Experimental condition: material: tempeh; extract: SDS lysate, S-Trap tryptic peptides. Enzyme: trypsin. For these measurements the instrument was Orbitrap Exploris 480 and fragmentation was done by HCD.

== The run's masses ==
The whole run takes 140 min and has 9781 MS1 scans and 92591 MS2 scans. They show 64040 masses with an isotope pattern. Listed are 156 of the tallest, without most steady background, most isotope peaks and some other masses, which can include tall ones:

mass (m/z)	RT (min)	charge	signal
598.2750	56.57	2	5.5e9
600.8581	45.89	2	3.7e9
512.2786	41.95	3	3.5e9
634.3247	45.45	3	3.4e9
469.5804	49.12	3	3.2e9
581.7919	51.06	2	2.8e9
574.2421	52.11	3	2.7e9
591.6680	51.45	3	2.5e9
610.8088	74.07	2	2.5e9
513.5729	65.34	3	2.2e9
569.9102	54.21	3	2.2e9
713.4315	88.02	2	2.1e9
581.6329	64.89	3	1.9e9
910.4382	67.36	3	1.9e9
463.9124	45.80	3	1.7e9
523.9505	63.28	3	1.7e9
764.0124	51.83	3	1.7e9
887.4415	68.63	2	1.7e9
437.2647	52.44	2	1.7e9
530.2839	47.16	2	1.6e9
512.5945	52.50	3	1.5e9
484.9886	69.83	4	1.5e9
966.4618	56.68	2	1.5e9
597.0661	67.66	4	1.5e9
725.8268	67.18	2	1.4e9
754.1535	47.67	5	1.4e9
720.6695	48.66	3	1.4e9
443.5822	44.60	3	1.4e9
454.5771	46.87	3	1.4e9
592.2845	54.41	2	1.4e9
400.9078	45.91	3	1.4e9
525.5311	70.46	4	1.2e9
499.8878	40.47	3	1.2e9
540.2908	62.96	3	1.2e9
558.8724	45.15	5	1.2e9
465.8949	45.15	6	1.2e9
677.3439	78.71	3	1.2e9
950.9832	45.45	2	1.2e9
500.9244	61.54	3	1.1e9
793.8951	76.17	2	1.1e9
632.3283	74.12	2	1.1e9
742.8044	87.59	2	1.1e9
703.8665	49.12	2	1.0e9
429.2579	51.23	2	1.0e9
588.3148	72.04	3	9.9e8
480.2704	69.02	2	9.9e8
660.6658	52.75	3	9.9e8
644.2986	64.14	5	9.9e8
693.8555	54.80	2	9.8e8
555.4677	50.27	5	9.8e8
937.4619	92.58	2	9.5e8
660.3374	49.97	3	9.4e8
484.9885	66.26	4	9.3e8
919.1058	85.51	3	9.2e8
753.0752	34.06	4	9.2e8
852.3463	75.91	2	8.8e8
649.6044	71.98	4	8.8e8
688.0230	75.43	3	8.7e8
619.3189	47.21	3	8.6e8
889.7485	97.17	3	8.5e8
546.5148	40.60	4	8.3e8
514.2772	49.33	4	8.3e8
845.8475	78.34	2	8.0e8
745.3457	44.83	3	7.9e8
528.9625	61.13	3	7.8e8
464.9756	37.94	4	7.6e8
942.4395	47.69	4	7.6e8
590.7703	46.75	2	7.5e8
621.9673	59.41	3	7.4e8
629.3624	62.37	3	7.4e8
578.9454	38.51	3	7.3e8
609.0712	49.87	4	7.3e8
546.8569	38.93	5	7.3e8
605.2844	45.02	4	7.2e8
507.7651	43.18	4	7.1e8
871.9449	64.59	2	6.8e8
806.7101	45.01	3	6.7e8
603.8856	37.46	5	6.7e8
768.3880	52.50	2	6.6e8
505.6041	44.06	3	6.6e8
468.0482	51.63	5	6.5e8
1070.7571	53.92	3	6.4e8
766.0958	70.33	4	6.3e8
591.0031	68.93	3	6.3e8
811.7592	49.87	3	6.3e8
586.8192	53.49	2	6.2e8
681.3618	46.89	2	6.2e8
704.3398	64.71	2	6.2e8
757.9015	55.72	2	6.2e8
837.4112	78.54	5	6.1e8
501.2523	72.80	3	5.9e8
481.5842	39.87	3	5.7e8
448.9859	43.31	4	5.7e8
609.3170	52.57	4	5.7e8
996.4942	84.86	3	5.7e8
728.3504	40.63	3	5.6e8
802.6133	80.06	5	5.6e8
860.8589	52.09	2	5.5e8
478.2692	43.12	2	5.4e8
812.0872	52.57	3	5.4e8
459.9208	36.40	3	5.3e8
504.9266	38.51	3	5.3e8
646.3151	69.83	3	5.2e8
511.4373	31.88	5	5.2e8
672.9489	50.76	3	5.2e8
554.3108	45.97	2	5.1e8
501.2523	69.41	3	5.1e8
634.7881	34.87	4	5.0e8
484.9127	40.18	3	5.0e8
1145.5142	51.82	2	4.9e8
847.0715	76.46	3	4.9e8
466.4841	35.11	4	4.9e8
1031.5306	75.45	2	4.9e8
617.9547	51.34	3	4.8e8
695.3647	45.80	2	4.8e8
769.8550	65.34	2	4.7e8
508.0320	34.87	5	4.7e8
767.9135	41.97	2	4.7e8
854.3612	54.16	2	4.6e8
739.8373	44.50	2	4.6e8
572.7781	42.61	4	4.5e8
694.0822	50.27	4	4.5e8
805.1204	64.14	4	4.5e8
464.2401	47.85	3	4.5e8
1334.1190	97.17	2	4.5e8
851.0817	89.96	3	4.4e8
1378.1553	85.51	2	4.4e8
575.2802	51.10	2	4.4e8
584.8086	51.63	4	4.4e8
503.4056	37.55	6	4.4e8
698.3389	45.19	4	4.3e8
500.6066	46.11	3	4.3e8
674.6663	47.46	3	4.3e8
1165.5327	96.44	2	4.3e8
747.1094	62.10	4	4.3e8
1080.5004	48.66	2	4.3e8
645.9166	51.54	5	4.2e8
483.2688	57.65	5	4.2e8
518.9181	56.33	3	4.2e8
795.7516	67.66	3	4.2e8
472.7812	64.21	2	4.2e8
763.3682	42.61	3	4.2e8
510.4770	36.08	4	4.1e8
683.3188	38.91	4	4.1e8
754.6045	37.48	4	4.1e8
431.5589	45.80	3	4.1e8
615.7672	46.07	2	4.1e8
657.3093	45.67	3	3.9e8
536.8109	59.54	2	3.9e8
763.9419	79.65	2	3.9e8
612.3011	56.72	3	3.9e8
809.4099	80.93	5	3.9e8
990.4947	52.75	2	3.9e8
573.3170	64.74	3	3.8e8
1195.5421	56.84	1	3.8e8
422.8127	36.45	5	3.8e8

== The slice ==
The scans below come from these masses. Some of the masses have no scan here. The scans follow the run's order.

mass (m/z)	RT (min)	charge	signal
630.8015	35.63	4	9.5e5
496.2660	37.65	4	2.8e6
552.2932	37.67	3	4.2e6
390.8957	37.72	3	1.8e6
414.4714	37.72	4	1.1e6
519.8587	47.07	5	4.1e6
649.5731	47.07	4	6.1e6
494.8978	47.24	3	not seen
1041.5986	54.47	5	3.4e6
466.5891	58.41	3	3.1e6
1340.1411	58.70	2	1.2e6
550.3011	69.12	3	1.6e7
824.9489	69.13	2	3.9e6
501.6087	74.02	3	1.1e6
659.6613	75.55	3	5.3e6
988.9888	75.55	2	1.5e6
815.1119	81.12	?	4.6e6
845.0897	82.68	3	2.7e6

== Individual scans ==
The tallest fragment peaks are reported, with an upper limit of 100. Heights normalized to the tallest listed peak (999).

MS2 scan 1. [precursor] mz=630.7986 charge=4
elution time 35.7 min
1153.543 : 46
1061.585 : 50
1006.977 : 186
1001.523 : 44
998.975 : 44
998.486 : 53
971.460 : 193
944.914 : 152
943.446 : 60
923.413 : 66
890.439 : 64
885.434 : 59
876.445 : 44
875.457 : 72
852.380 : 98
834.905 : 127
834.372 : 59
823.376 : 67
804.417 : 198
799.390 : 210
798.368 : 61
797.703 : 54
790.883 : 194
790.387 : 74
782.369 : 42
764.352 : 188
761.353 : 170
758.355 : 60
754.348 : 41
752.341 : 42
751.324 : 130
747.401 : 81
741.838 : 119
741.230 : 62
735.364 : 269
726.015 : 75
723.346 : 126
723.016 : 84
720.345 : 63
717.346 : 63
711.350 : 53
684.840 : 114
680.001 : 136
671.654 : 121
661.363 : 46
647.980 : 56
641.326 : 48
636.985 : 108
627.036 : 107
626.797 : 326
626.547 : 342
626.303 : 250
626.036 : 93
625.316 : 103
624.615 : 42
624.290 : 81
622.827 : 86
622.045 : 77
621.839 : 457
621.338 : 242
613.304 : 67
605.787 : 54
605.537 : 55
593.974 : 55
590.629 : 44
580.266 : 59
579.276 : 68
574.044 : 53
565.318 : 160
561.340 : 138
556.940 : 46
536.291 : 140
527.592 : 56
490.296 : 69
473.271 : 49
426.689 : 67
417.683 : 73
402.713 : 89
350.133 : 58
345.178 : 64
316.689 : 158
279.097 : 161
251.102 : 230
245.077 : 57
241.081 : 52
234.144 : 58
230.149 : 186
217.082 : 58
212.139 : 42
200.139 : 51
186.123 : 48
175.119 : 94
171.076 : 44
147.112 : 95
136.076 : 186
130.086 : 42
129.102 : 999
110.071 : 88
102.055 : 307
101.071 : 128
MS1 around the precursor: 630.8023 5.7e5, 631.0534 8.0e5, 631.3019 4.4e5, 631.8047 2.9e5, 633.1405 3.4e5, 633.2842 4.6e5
Top hit: TKDYAGDTAQTSKDYAGDAAQKSK
Reliability: almost certain
Next best: none
Peak identities: 147.112: y(1); 234.144: y(2); 490.296: y(4); 561.340: y(5); 316.689: y(6)++; 747.401: y(7); 804.417: y(8); 402.713: y(8)++; 875.457: y(9); 1153.543: y(11); 641.326: y(12)++; 684.840: y(13)++; 735.364: y(14)++; 799.390: y(15)++; 834.905: y(16)++; 556.940: y(16)+++; 885.434: y(17)++; 590.629: y(17)+++; 971.460: y(19)++; 647.980: y(19)+++; 1006.977: y(20)++; 671.654: y(20)+++; 726.015: y(21)+++; 764.352: y(22)+++; 605.537: y(23)++++; 230.149: b(2); 345.178: b(3); 579.276: b(5); 751.324: b(7); 852.380: b(8); 426.689: b(8)++; 923.413: b(9); 741.838: b(14)++; 823.376: b(15)++; 944.914: b(18)++; 129.102: y(1)-H2O; 130.086: y(1)-NH3; 473.271: y(4)-NH3; 790.387: y(15)-H2O++; 790.883: y(15)-NH3++; 212.139: b(2)-H2O; 834.372: b(8)-H2O; 417.683: b(8)-H2O++; 626.303: prec-H2O++++; 626.547: prec-NH3++++; 217.082: int(DT); 251.102: int(DY-CO); 279.097: int(DY); 350.133: int(DYA); 101.071: Imm-Q; 136.076: Imm-Y; 605.787: y(23)++++ isotope; 626.797: prec-NH3++++ isotope

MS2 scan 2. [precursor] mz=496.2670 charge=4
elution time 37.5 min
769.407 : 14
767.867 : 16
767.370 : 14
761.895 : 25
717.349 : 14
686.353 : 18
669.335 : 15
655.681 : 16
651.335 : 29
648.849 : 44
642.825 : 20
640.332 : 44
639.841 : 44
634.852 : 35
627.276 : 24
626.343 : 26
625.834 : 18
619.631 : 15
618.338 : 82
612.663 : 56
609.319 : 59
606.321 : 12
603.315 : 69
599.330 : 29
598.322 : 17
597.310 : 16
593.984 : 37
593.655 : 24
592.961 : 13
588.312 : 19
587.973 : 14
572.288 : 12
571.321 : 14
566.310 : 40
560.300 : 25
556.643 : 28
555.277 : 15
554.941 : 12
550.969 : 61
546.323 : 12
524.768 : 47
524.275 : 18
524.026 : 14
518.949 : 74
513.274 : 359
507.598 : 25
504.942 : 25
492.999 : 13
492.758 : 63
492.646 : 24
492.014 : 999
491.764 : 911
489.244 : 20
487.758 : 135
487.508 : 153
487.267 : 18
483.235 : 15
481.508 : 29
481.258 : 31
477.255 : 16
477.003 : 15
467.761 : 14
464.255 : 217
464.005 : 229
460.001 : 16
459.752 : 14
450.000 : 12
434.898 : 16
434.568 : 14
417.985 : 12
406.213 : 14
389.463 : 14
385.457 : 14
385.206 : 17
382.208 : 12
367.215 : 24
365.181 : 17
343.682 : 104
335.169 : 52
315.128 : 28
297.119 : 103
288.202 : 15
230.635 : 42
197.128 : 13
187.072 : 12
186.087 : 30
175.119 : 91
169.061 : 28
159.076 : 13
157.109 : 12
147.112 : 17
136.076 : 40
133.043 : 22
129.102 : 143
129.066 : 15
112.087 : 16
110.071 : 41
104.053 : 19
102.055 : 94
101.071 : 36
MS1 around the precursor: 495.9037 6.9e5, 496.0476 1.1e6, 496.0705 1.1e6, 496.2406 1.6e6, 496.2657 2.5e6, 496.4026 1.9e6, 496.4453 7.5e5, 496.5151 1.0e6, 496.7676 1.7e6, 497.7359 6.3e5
Top hit: EGQIPRPRPQHPERER
Reliability: almost certain
Next best: none
Peak identities: 175.119: y(1); 230.635: y(3)++; 686.353: y(5); 343.682: y(5)++; 524.768: y(8)++; 434.568: y(10)+++; 518.949: y(12)+++; 556.643: y(13)+++; 599.330: y(14)+++; 618.338: y(15)+++; 464.005: y(15)++++; 187.072: b(2); 315.128: b(3); 467.761: b(8)++; 648.849: b(11)++; 761.895: b(13)++; 560.300: b(14)+++; 603.315: b(15)+++; 157.109: y(1)-H2O; 669.335: y(5)-NH3; 335.169: y(5)-NH3++; 642.825: y(10)-NH3++; 769.407: y(12)-NH3++; 169.061: b(2)-H2O; 297.119: b(3)-H2O; 639.841: b(11)-H2O++; 640.332: b(11)-NH3++; 102.055: a(1); 159.076: a(2); 491.764: prec-H2O++++; 492.014: prec-NH3++++; 186.087: int(GQ); 101.071: Imm-Q; 110.071: Imm-H; 112.087: Imm-R-NH3; 464.255: y(15)++++ isotope

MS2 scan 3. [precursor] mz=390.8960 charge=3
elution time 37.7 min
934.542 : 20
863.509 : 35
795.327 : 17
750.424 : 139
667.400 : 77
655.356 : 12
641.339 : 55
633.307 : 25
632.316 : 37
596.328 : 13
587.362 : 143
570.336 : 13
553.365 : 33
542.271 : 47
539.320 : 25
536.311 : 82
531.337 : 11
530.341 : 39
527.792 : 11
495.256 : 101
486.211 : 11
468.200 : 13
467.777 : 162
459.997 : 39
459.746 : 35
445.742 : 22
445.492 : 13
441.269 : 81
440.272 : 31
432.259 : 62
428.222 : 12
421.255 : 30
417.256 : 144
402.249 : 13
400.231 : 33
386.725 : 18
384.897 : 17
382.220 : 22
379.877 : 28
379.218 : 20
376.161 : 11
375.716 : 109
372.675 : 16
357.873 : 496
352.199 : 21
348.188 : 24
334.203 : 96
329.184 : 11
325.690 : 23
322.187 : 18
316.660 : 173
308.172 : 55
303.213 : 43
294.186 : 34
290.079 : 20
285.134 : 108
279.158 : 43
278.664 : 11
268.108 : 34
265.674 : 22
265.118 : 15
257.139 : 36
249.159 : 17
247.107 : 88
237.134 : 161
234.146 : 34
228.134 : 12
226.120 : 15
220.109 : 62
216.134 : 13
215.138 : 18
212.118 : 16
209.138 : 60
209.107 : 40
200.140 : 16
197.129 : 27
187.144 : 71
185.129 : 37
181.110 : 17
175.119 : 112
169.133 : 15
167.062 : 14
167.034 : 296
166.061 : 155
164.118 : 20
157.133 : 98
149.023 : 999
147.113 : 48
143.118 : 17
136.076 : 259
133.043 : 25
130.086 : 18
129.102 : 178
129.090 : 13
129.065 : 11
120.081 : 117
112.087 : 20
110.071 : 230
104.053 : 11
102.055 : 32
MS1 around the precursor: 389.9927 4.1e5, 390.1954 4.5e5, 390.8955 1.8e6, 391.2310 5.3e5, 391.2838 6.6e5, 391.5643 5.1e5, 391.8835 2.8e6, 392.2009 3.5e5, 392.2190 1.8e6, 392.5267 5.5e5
Top hit: VHALYGLNKR
Reliability: almost certain
Next best: none
Peak identities: 175.119: y(1); 303.213: y(2); 417.256: y(3); 530.341: y(4); 265.674: y(4)++; 587.362: y(5); 294.186: y(5)++; 750.424: y(6); 375.716: y(6)++; 863.509: y(7); 432.259: y(7)++; 934.542: y(8); 467.777: y(8)++; 536.311: y(9)++; 357.873: y(9)+++; 237.134: b(2); 308.172: b(3); 421.255: b(4); 641.339: b(6); 400.231: y(3)-NH3; 570.336: y(5)-NH3; 527.792: y(9)-NH3++; 209.138: a(2); 384.897: prec-H2O+++; 322.187: int(HAL); 110.071: Imm-H; 112.087: Imm-R-NH3; 136.076: Imm-Y

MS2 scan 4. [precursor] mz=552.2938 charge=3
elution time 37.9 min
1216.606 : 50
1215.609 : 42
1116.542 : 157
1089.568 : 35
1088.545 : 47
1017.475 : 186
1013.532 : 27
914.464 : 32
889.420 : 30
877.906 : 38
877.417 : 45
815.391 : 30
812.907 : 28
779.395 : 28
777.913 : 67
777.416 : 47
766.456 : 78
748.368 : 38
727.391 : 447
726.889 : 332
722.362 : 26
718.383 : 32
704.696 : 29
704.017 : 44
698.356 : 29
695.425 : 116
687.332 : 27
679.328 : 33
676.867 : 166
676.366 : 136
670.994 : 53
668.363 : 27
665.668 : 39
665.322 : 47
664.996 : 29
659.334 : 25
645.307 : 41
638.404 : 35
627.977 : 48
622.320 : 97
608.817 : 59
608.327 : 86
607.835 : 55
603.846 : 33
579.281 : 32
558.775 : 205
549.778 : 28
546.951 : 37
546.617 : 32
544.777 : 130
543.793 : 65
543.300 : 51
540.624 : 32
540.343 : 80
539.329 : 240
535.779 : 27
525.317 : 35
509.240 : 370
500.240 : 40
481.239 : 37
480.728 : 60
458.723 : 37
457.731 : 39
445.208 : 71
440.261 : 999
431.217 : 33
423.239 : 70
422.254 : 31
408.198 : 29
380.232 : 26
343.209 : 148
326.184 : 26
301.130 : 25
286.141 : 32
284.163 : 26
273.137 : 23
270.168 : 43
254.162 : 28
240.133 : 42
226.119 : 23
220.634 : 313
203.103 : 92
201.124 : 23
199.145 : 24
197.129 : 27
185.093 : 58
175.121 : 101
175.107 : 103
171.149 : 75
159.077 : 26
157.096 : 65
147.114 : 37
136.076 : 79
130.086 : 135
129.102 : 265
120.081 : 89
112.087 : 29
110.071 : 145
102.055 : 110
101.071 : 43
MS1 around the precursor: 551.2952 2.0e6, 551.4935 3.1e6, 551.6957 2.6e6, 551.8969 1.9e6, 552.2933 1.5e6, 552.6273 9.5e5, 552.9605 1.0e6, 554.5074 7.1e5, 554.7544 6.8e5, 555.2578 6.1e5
Top hit: TTTHRYEAGVVPPAR
Reliability: almost certain
Next best: none
Peak identities: 175.121: y(1); 343.209: y(3); 440.261: y(4); 220.634: y(4)++; 539.329: y(5); 270.168: y(5)++; 638.404: y(6); 695.425: y(7); 766.456: y(8); 607.835: y(11)++; 676.366: y(12)++; 726.889: y(13)++; 777.416: y(14)++; 203.103: b(2); 889.420: b(7); 445.208: b(7)++; 480.728: b(8)++; 1017.475: b(9); 509.240: b(9)++; 1116.542: b(10); 558.775: b(10)++; 1215.609: b(11); 326.184: y(3)-NH3; 422.254: y(4)-H2O; 423.239: y(4)-NH3; 185.093: b(2)-H2O; 286.141: b(3)-H2O; 500.240: b(9)-H2O++; 175.107: a(2); 1088.545: a(10); 546.617: prec-NH3+++; 129.102: int(GV-CO); 157.096: int(GV); 171.149: int(VV-CO); 197.129: int(VP); 199.145: int(VV); 102.055: Imm-E; 110.071: Imm-H; 112.087: Imm-R-NH3; 136.076: Imm-Y; 546.951: prec-NH3+++ isotope; 676.867: y(12)++ isotope; 727.391: y(13)++ isotope; 777.913: y(14)++ isotope; 1216.606: b(11) isotope

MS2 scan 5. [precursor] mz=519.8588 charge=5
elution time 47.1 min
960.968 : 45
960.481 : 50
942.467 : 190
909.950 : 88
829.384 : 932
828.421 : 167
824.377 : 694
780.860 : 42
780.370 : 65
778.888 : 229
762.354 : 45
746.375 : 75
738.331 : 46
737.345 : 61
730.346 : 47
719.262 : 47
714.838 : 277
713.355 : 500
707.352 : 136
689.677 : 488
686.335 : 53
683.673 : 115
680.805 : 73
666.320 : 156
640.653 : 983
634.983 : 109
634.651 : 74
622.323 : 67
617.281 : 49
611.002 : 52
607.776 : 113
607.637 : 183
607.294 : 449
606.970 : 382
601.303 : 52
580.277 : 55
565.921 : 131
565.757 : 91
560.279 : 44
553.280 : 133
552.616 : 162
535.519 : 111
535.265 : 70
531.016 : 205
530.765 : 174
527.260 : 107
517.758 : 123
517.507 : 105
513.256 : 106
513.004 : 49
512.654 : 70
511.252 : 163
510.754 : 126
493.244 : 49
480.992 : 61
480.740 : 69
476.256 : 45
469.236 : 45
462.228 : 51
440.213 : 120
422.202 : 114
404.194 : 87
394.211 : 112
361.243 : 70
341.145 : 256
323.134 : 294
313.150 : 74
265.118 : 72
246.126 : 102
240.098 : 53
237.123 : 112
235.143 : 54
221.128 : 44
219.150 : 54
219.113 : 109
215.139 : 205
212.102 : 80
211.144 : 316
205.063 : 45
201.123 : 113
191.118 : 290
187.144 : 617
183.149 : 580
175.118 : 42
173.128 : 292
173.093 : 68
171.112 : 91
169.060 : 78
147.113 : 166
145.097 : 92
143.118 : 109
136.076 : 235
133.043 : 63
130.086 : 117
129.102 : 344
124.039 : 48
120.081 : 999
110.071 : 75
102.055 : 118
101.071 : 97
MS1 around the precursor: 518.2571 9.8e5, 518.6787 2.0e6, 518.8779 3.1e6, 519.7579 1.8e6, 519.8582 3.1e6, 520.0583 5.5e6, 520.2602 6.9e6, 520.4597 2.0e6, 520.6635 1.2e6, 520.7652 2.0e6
Top hit: EGATVAFTYVKGHEDRDKDDTLK
Reliability: almost certain
Next best: none
Peak identities: 147.113: y(1); 361.243: y(3); 553.280: y(9)++; 686.335: y(11)++; 714.838: y(12)++; 778.888: y(13)++; 828.421: y(14)++; 552.616: y(14)+++; 909.950: y(15)++; 606.970: y(15)+++; 960.481: y(16)++; 640.653: y(16)+++; 689.677: y(17)+++; 713.355: y(18)+++; 746.375: y(19)+++; 129.102: y(1)-H2O; 130.086: y(1)-NH3; 169.060: b(2)-H2O; 240.098: b(3)-H2O; 341.145: b(4)-H2O; 440.213: b(5)-H2O; 511.252: b(6)-H2O; 102.055: a(1); 110.071: Imm-H; 120.081: Imm-F; 136.076: Imm-Y

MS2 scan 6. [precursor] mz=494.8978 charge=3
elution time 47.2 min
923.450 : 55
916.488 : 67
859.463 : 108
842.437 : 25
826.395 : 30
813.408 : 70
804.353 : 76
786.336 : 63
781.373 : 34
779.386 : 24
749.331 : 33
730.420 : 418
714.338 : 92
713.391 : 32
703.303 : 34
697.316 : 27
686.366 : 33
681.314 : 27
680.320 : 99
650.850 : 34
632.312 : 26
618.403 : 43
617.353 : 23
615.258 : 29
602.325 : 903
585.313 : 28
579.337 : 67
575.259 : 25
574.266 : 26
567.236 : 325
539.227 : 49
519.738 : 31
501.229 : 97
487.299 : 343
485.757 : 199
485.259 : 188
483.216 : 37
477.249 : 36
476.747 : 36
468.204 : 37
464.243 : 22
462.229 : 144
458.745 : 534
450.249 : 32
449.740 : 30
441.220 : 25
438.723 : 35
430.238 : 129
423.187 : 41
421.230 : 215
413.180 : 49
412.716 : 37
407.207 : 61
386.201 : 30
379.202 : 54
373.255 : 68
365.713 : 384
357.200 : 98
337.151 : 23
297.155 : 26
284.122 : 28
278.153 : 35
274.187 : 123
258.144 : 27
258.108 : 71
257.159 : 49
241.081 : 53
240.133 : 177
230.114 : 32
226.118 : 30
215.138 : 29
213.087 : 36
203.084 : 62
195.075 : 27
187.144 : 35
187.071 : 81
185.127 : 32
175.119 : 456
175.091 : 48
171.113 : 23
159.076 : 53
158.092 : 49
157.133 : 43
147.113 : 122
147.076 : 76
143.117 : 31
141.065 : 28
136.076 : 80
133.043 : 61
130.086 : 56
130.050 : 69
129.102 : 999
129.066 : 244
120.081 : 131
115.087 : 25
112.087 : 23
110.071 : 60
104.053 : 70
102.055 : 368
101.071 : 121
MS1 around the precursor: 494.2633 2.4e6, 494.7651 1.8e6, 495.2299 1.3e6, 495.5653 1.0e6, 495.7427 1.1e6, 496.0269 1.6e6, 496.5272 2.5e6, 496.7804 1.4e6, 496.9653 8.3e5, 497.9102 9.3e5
Top hit: MAIEDPSC(+57.02)PHGIR
Reliability: about even
Next best: none
Peak identities: 175.119: y(1); 579.337: y(5); 826.395: y(7); 923.450: y(8); 462.229: y(8)++; 519.738: y(9)++; 203.084: b(2); 158.092: y(1)-NH3; 575.259: y(10)-H2O++; 175.091: a(2); 102.055: Imm-E; 104.053: Imm-M; 110.071: Imm-H; 112.087: Imm-R-NH3; 133.043: Imm-C(cam)

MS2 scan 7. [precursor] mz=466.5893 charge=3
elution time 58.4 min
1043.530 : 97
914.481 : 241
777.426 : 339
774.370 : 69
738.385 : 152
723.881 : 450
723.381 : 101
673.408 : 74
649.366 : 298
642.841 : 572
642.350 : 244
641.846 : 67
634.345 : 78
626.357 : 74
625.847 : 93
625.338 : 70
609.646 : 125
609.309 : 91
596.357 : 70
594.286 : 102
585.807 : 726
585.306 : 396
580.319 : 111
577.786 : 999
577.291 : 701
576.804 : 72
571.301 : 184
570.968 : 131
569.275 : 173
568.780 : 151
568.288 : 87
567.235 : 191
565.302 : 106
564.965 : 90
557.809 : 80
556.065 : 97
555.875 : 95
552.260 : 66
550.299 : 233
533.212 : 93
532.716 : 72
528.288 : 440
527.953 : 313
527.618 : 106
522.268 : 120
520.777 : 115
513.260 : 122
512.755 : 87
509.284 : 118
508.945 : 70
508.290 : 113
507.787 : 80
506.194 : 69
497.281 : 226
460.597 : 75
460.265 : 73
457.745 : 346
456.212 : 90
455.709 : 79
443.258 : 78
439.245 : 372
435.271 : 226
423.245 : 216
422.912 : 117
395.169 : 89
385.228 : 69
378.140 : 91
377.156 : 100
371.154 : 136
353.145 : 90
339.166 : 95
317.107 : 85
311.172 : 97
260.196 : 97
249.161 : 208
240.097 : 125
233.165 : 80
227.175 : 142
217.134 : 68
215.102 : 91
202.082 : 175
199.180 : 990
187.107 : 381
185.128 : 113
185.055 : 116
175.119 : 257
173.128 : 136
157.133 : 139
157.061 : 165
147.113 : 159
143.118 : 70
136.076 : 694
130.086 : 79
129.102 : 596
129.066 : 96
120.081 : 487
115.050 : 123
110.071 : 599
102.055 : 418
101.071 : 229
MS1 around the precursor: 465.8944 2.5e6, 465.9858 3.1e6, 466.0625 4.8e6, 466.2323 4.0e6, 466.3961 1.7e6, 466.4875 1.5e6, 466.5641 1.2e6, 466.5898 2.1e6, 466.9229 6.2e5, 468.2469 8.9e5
Top hit: LIQEHQVDFLR
Reliability: almost certain
Next best: none
Peak identities: 175.119: y(1); 435.271: y(3); 550.299: y(4); 649.366: y(5); 777.426: y(6); 914.481: y(7); 457.745: y(7)++; 1043.530: y(8); 522.268: y(8)++; 642.841: y(10)++; 227.175: b(2); 311.172: b(5)++; 513.260: y(8)-H2O++; 577.291: y(9)-H2O++; 577.786: y(9)-NH3++; 199.180: a(2); 377.156: int(QEH-H2O); 395.169: int(QEH); 101.071: Imm-Q; 102.055: Imm-E; 110.071: Imm-H; 120.081: Imm-F

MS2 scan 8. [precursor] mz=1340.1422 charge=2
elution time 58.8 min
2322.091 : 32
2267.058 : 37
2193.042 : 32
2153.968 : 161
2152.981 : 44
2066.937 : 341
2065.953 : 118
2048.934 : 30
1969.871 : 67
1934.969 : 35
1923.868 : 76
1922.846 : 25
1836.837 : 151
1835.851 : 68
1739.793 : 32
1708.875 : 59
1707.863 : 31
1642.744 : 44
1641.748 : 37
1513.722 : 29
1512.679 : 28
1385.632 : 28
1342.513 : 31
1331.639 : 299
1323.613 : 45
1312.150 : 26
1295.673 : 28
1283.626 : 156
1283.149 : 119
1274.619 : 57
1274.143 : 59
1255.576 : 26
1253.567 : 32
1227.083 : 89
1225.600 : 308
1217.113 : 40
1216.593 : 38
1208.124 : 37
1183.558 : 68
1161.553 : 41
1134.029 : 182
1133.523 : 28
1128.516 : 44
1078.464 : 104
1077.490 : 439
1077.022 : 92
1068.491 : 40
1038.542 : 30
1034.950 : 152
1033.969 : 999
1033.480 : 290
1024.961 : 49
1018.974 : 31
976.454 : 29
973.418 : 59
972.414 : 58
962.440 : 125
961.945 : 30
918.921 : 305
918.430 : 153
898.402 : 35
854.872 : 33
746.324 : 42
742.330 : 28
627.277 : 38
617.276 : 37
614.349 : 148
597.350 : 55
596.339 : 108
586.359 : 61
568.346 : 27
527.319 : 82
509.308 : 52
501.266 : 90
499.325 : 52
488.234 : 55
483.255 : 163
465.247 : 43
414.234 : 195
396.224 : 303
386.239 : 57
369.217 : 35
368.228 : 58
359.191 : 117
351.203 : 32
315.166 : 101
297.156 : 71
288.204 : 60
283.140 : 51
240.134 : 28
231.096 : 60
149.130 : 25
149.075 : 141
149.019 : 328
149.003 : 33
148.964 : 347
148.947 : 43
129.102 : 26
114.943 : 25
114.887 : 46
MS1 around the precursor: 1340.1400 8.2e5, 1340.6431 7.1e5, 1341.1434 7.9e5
Top hit: GGLSVISPPTEEQQQRPEEEEKPD
Reliability: almost certain
Next best: none
Peak identities: 231.096: y(2); 359.191: y(3); 488.234: y(4); 617.276: y(5); 746.324: y(6); 972.414: y(8); 1128.516: y(9); 1512.679: y(12); 1641.748: y(13); 1033.480: y(17)++; 2152.981: y(18); 1133.523: y(19)++; 315.166: b(4); 414.234: b(5); 527.319: b(6); 614.349: b(7); 1038.542: b(11); 1707.863: b(16); 1024.961: y(17)-NH3++; 1274.619: y(22)-NH3++; 297.156: b(4)-H2O; 396.224: b(5)-H2O; 509.308: b(6)-H2O; 596.339: b(7)-H2O; 1216.593: b(22)-NH3++; 386.239: a(5); 499.325: a(6); 586.359: a(7); 1331.639: prec-NH3++; 973.418: y(8) isotope; 1642.744: y(13) isotope; 1708.875: b(16) isotope

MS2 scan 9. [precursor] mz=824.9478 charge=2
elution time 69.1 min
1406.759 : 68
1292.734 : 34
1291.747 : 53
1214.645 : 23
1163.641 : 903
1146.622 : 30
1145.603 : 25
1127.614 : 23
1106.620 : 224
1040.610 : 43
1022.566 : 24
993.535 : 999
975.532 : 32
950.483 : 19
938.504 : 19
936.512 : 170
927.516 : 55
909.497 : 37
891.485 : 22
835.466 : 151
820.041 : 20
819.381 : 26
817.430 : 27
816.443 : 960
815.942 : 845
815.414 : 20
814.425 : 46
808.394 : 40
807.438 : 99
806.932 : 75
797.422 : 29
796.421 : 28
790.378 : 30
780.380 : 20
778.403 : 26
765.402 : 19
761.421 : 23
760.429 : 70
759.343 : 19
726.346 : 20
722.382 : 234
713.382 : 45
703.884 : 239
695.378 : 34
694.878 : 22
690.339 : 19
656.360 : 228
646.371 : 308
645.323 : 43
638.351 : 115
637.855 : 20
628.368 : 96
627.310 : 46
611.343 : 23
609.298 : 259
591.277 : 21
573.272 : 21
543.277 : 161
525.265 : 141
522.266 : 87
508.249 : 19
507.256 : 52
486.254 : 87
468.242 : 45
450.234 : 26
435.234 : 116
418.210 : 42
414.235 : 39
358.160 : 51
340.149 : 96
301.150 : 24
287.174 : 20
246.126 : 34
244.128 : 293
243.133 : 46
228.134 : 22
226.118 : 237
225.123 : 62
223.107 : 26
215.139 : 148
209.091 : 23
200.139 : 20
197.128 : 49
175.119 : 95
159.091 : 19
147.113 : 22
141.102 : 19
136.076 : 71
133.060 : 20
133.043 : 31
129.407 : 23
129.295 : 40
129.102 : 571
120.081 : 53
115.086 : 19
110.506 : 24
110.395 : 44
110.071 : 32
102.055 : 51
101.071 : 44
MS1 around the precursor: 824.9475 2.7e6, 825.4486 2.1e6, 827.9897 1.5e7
Top hit: ELDKGIGTIISSPYR
Reliability: almost certain
Next best: none
Peak identities: 175.119: y(1); 435.234: y(3); 522.266: y(4); 609.298: y(5); 722.382: y(6); 835.466: y(7); 936.512: y(8); 993.535: y(9); 1106.620: y(10); 1163.641: y(11); 646.371: y(12)++; 1406.759: y(13); 703.884: y(13)++; 760.429: y(14)++; 243.133: b(2); 358.160: b(3); 486.254: b(4); 543.277: b(5); 656.360: b(6); 713.382: b(7); 814.425: b(8); 927.516: b(9); 418.210: y(3)-NH3; 975.532: y(9)-H2O; 1146.622: y(11)-NH3; 637.855: y(12)-NH3++; 694.878: y(13)-H2O++; 225.123: b(2)-H2O; 340.149: b(3)-H2O; 468.242: b(4)-H2O; 525.265: b(5)-H2O; 638.351: b(6)-H2O; 796.421: b(8)-H2O; 909.497: b(9)-H2O; 102.055: a(1); 215.139: a(2); 628.368: a(6); 815.942: prec-H2O++; 228.134: int(GIG); 244.128: int(DK); 301.150: int(DKG); 414.235: int(LDKG); 136.076: Imm-Y; 695.378: y(13)-H2O++ isotope; 797.422: b(8)-H2O isotope; 816.443: prec-H2O++ isotope

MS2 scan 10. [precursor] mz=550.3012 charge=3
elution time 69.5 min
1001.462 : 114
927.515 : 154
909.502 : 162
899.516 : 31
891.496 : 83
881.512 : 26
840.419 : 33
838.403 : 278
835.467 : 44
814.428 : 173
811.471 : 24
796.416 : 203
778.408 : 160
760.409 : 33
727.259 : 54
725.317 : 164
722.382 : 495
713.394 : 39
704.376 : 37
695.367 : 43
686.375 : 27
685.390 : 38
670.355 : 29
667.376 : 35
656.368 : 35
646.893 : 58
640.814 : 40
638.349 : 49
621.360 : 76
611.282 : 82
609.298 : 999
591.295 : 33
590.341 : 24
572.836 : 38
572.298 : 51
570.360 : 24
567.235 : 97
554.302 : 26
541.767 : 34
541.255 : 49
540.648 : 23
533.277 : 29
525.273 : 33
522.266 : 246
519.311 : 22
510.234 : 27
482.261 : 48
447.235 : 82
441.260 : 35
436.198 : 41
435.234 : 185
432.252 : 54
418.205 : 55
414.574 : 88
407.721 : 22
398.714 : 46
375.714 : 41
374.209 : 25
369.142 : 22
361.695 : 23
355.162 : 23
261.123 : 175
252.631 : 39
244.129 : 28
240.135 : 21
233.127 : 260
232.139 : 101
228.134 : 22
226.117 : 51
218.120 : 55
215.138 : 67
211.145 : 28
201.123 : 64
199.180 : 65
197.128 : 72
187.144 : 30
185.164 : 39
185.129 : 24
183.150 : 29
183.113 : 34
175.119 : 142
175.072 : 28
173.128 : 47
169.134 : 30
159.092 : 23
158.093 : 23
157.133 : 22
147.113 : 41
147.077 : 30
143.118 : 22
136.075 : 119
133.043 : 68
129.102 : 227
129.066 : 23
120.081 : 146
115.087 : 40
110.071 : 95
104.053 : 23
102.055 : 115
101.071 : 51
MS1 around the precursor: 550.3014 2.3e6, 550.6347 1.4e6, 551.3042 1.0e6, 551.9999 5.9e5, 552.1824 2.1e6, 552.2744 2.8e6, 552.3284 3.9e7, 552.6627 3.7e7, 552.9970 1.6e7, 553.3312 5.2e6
The same neutral mass as scan 9, at another charge and at about the same time. Shared peaks include that scan's b(8), b(9), y(1), y(3), y(4), y(5), y(6) and y(7).
Top hit: ELDKGIGTIISSPYR
Reliability: almost certain
Next best: none
Peak identities: 175.119: y(1); 435.234: y(3); 218.120: y(3)++; 522.266: y(4); 609.298: y(5); 722.382: y(6); 361.695: y(6)++; 835.467: y(7); 656.368: b(6); 814.428: b(8); 407.721: b(8)++; 927.515: b(9); 158.093: y(1)-NH3; 418.205: y(3)-NH3; 252.631: y(4)-H2O++; 704.376: y(6)-H2O; 525.273: b(5)-H2O; 638.349: b(6)-H2O; 695.367: b(7)-H2O; 796.416: b(8)-H2O; 398.714: b(8)-H2O++; 909.502: b(9)-H2O; 102.055: a(1); 215.138: a(2); 899.516: a(9); 147.077: int(SS-CO); 173.128: int(IS-CO); 175.072: int(SS); 183.113: int(IS-H2O); 201.123: int(IS); 228.134: int(GIG); 233.127: int(PY-CO); 244.129: int(DK); 261.123: int(PY); 136.075: Imm-Y

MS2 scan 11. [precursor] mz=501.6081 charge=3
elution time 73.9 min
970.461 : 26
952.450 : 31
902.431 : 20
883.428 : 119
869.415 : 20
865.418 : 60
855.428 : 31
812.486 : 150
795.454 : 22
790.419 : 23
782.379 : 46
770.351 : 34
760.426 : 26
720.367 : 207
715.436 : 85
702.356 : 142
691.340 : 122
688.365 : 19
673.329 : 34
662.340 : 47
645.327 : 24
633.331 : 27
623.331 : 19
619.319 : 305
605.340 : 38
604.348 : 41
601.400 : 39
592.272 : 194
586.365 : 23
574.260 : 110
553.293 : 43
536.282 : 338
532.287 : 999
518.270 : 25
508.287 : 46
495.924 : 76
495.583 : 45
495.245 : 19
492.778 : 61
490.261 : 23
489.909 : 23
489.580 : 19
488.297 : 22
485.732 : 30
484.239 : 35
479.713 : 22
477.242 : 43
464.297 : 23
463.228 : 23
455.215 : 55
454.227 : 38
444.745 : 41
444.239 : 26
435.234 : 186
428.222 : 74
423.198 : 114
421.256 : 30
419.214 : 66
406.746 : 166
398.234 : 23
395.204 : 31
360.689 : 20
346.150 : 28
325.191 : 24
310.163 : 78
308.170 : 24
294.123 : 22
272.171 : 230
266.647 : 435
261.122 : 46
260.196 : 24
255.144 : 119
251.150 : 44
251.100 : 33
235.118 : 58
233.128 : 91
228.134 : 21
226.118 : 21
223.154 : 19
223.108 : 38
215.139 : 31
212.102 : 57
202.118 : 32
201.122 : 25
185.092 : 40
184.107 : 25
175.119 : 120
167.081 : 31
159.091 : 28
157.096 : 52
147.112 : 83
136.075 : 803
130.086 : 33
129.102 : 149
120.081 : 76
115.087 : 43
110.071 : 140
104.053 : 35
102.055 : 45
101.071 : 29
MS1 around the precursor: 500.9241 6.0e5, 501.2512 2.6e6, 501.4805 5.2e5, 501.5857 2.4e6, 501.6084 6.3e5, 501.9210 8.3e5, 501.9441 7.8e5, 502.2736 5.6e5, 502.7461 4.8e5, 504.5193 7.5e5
Top hit: HPEIDVPNLQ(+0.98)VIK
Reliability: highly likely
Next best: none
Peak identities: 147.112: y(1); 260.196: y(2); 715.436: y(6); 812.486: y(7); 406.746: y(7)++; 235.118: b(2); 477.242: b(4); 592.272: b(5); 691.340: b(6); 902.431: b(8); 129.102: y(1)-H2O; 130.086: y(1)-NH3; 795.454: y(7)-NH3; 398.234: y(7)-NH3++; 346.150: b(3)-H2O; 574.260: b(5)-H2O; 673.329: b(6)-H2O; 102.055: Imm-E; 110.071: Imm-H

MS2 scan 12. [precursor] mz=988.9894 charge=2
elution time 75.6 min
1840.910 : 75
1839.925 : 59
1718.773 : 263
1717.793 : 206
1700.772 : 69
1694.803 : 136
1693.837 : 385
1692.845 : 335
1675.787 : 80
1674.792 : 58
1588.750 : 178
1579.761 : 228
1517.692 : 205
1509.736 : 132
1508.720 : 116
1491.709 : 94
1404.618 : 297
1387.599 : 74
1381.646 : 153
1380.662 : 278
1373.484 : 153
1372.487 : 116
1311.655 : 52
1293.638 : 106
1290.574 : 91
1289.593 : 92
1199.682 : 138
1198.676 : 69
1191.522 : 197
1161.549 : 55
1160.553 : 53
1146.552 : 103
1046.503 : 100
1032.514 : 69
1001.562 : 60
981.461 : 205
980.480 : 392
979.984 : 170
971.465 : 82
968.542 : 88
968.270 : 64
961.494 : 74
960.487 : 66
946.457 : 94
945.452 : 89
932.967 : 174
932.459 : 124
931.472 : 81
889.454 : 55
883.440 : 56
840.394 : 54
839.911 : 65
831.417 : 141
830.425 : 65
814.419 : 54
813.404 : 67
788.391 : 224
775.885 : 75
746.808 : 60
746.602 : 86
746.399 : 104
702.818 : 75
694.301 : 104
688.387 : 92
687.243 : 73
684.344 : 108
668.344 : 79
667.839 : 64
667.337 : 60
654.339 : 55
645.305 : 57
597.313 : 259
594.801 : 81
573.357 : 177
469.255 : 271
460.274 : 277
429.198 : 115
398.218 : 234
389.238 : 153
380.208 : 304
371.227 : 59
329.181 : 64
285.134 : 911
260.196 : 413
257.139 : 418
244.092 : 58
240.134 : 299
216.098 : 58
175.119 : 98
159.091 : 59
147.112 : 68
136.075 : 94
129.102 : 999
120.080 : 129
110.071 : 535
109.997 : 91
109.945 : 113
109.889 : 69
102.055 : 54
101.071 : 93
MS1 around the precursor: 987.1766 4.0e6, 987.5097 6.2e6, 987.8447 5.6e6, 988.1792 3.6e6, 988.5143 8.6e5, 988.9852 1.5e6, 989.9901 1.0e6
Top hit: HFLAQSFNTNEDIAEKL
Reliability: almost certain
Next best: none
Peak identities: 260.196: y(2); 389.238: y(3); 460.274: y(4); 573.357: y(5); 688.387: y(6); 931.472: y(8); 1032.514: y(9); 1146.552: y(10); 1293.638: y(11); 1380.662: y(12); 1508.720: y(13); 1579.761: y(14); 1692.845: y(15); 1839.925: y(16); 285.134: b(2); 398.218: b(3); 469.255: b(4); 597.313: b(5); 684.344: b(6); 831.417: b(7); 945.452: b(8); 1046.503: b(9); 1160.553: b(10); 1289.593: b(11); 645.305: b(11)++; 1404.618: b(12); 702.818: b(12)++; 1517.692: b(13); 1588.750: b(14); 1717.793: b(15); 371.227: y(3)-H2O; 1491.709: y(13)-NH3; 1675.787: y(15)-NH3; 380.208: b(3)-H2O; 813.404: b(7)-H2O; 1387.599: b(12)-NH3; 694.301: b(12)-NH3++; 1700.772: b(15)-NH3; 257.139: a(2); 979.984: prec-H2O++; 980.480: prec-NH3++; 216.098: int(QS); 244.092: int(NE); 329.181: int(AEK); 429.198: int(EDIA); 101.071: Imm-Q; 102.055: Imm-E; 110.071: Imm-H; 120.080: Imm-F; 946.457: b(8) isotope; 1161.549: b(10) isotope; 1509.736: y(13) isotope; 1693.837: y(15) isotope

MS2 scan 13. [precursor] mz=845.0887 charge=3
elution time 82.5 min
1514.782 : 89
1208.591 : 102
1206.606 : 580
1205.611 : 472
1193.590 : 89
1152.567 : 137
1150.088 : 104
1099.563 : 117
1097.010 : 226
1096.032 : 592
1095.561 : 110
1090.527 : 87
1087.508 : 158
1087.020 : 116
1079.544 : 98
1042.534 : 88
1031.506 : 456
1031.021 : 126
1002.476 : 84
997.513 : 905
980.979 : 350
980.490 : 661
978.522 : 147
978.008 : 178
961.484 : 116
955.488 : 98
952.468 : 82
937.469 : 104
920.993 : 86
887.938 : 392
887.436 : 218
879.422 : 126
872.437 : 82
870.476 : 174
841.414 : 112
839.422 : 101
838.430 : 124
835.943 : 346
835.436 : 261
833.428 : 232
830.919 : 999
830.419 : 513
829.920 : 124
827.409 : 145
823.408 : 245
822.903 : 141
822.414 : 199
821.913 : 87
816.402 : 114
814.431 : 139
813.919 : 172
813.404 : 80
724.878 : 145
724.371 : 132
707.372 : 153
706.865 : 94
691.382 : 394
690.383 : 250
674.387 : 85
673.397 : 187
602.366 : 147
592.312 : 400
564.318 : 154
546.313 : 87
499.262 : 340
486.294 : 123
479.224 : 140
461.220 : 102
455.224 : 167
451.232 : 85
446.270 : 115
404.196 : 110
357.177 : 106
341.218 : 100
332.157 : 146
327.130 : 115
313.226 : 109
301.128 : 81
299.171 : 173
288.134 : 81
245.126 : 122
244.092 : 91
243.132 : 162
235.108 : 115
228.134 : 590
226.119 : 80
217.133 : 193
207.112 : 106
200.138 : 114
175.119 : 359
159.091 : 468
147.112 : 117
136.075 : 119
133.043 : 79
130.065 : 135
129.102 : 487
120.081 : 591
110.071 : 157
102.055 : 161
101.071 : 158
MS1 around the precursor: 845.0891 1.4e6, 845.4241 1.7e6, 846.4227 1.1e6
Top hit: FSTNENTLTLGTQHALDPLTTMK
Reliability: highly likely
Next best: none
Peak identities: 147.112: y(1); 690.383: y(6); 706.865: y(13)++; 813.919: y(15)++; 870.476: y(16)++; 920.993: y(17)++; 978.008: y(18)++; 1042.534: y(19)++; 1099.563: y(20)++; 1150.088: y(21)++; 1193.590: y(22)++; 235.108: b(2); 129.102: y(1)-H2O; 451.232: y(8)-NH3++; 207.112: a(2); 839.422: prec-NH3+++; 101.071: Imm-Q; 102.055: Imm-E; 110.071: Imm-H; 120.081: Imm-F; 707.372: y(13)++ isotope

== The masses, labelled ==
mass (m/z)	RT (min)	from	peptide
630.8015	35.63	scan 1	TKDYAGDTAQTSKDYAGDAAQKSK
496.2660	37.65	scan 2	EGQIPRPRPQHPERER
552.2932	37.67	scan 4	TTTHRYEAGVVPPAR
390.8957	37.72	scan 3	VHALYGLNKR
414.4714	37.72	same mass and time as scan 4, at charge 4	TTTHRYEAGVVPPAR
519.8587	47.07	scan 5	EGATVAFTYVKGHEDRDKDDTLK
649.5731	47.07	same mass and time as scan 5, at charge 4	EGATVAFTYVKGHEDRDKDDTLK
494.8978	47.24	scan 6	MAIEDPSC(+57.02)PHGIR (uncertain)
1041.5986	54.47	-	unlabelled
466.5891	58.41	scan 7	LIQEHQVDFLR
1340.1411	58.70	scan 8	GGLSVISPPTEEQQQRPEEEEKPD
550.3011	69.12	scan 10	ELDKGIGTIISSPYR
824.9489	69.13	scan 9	ELDKGIGTIISSPYR
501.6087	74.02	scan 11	HPEIDVPNLQ(+0.98)VIK
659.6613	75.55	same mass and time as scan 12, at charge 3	HFLAQSFNTNEDIAEKL
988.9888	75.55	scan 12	HFLAQSFNTNEDIAEKL
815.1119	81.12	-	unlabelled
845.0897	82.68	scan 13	FSTNENTLTLGTQHALDPLTTMK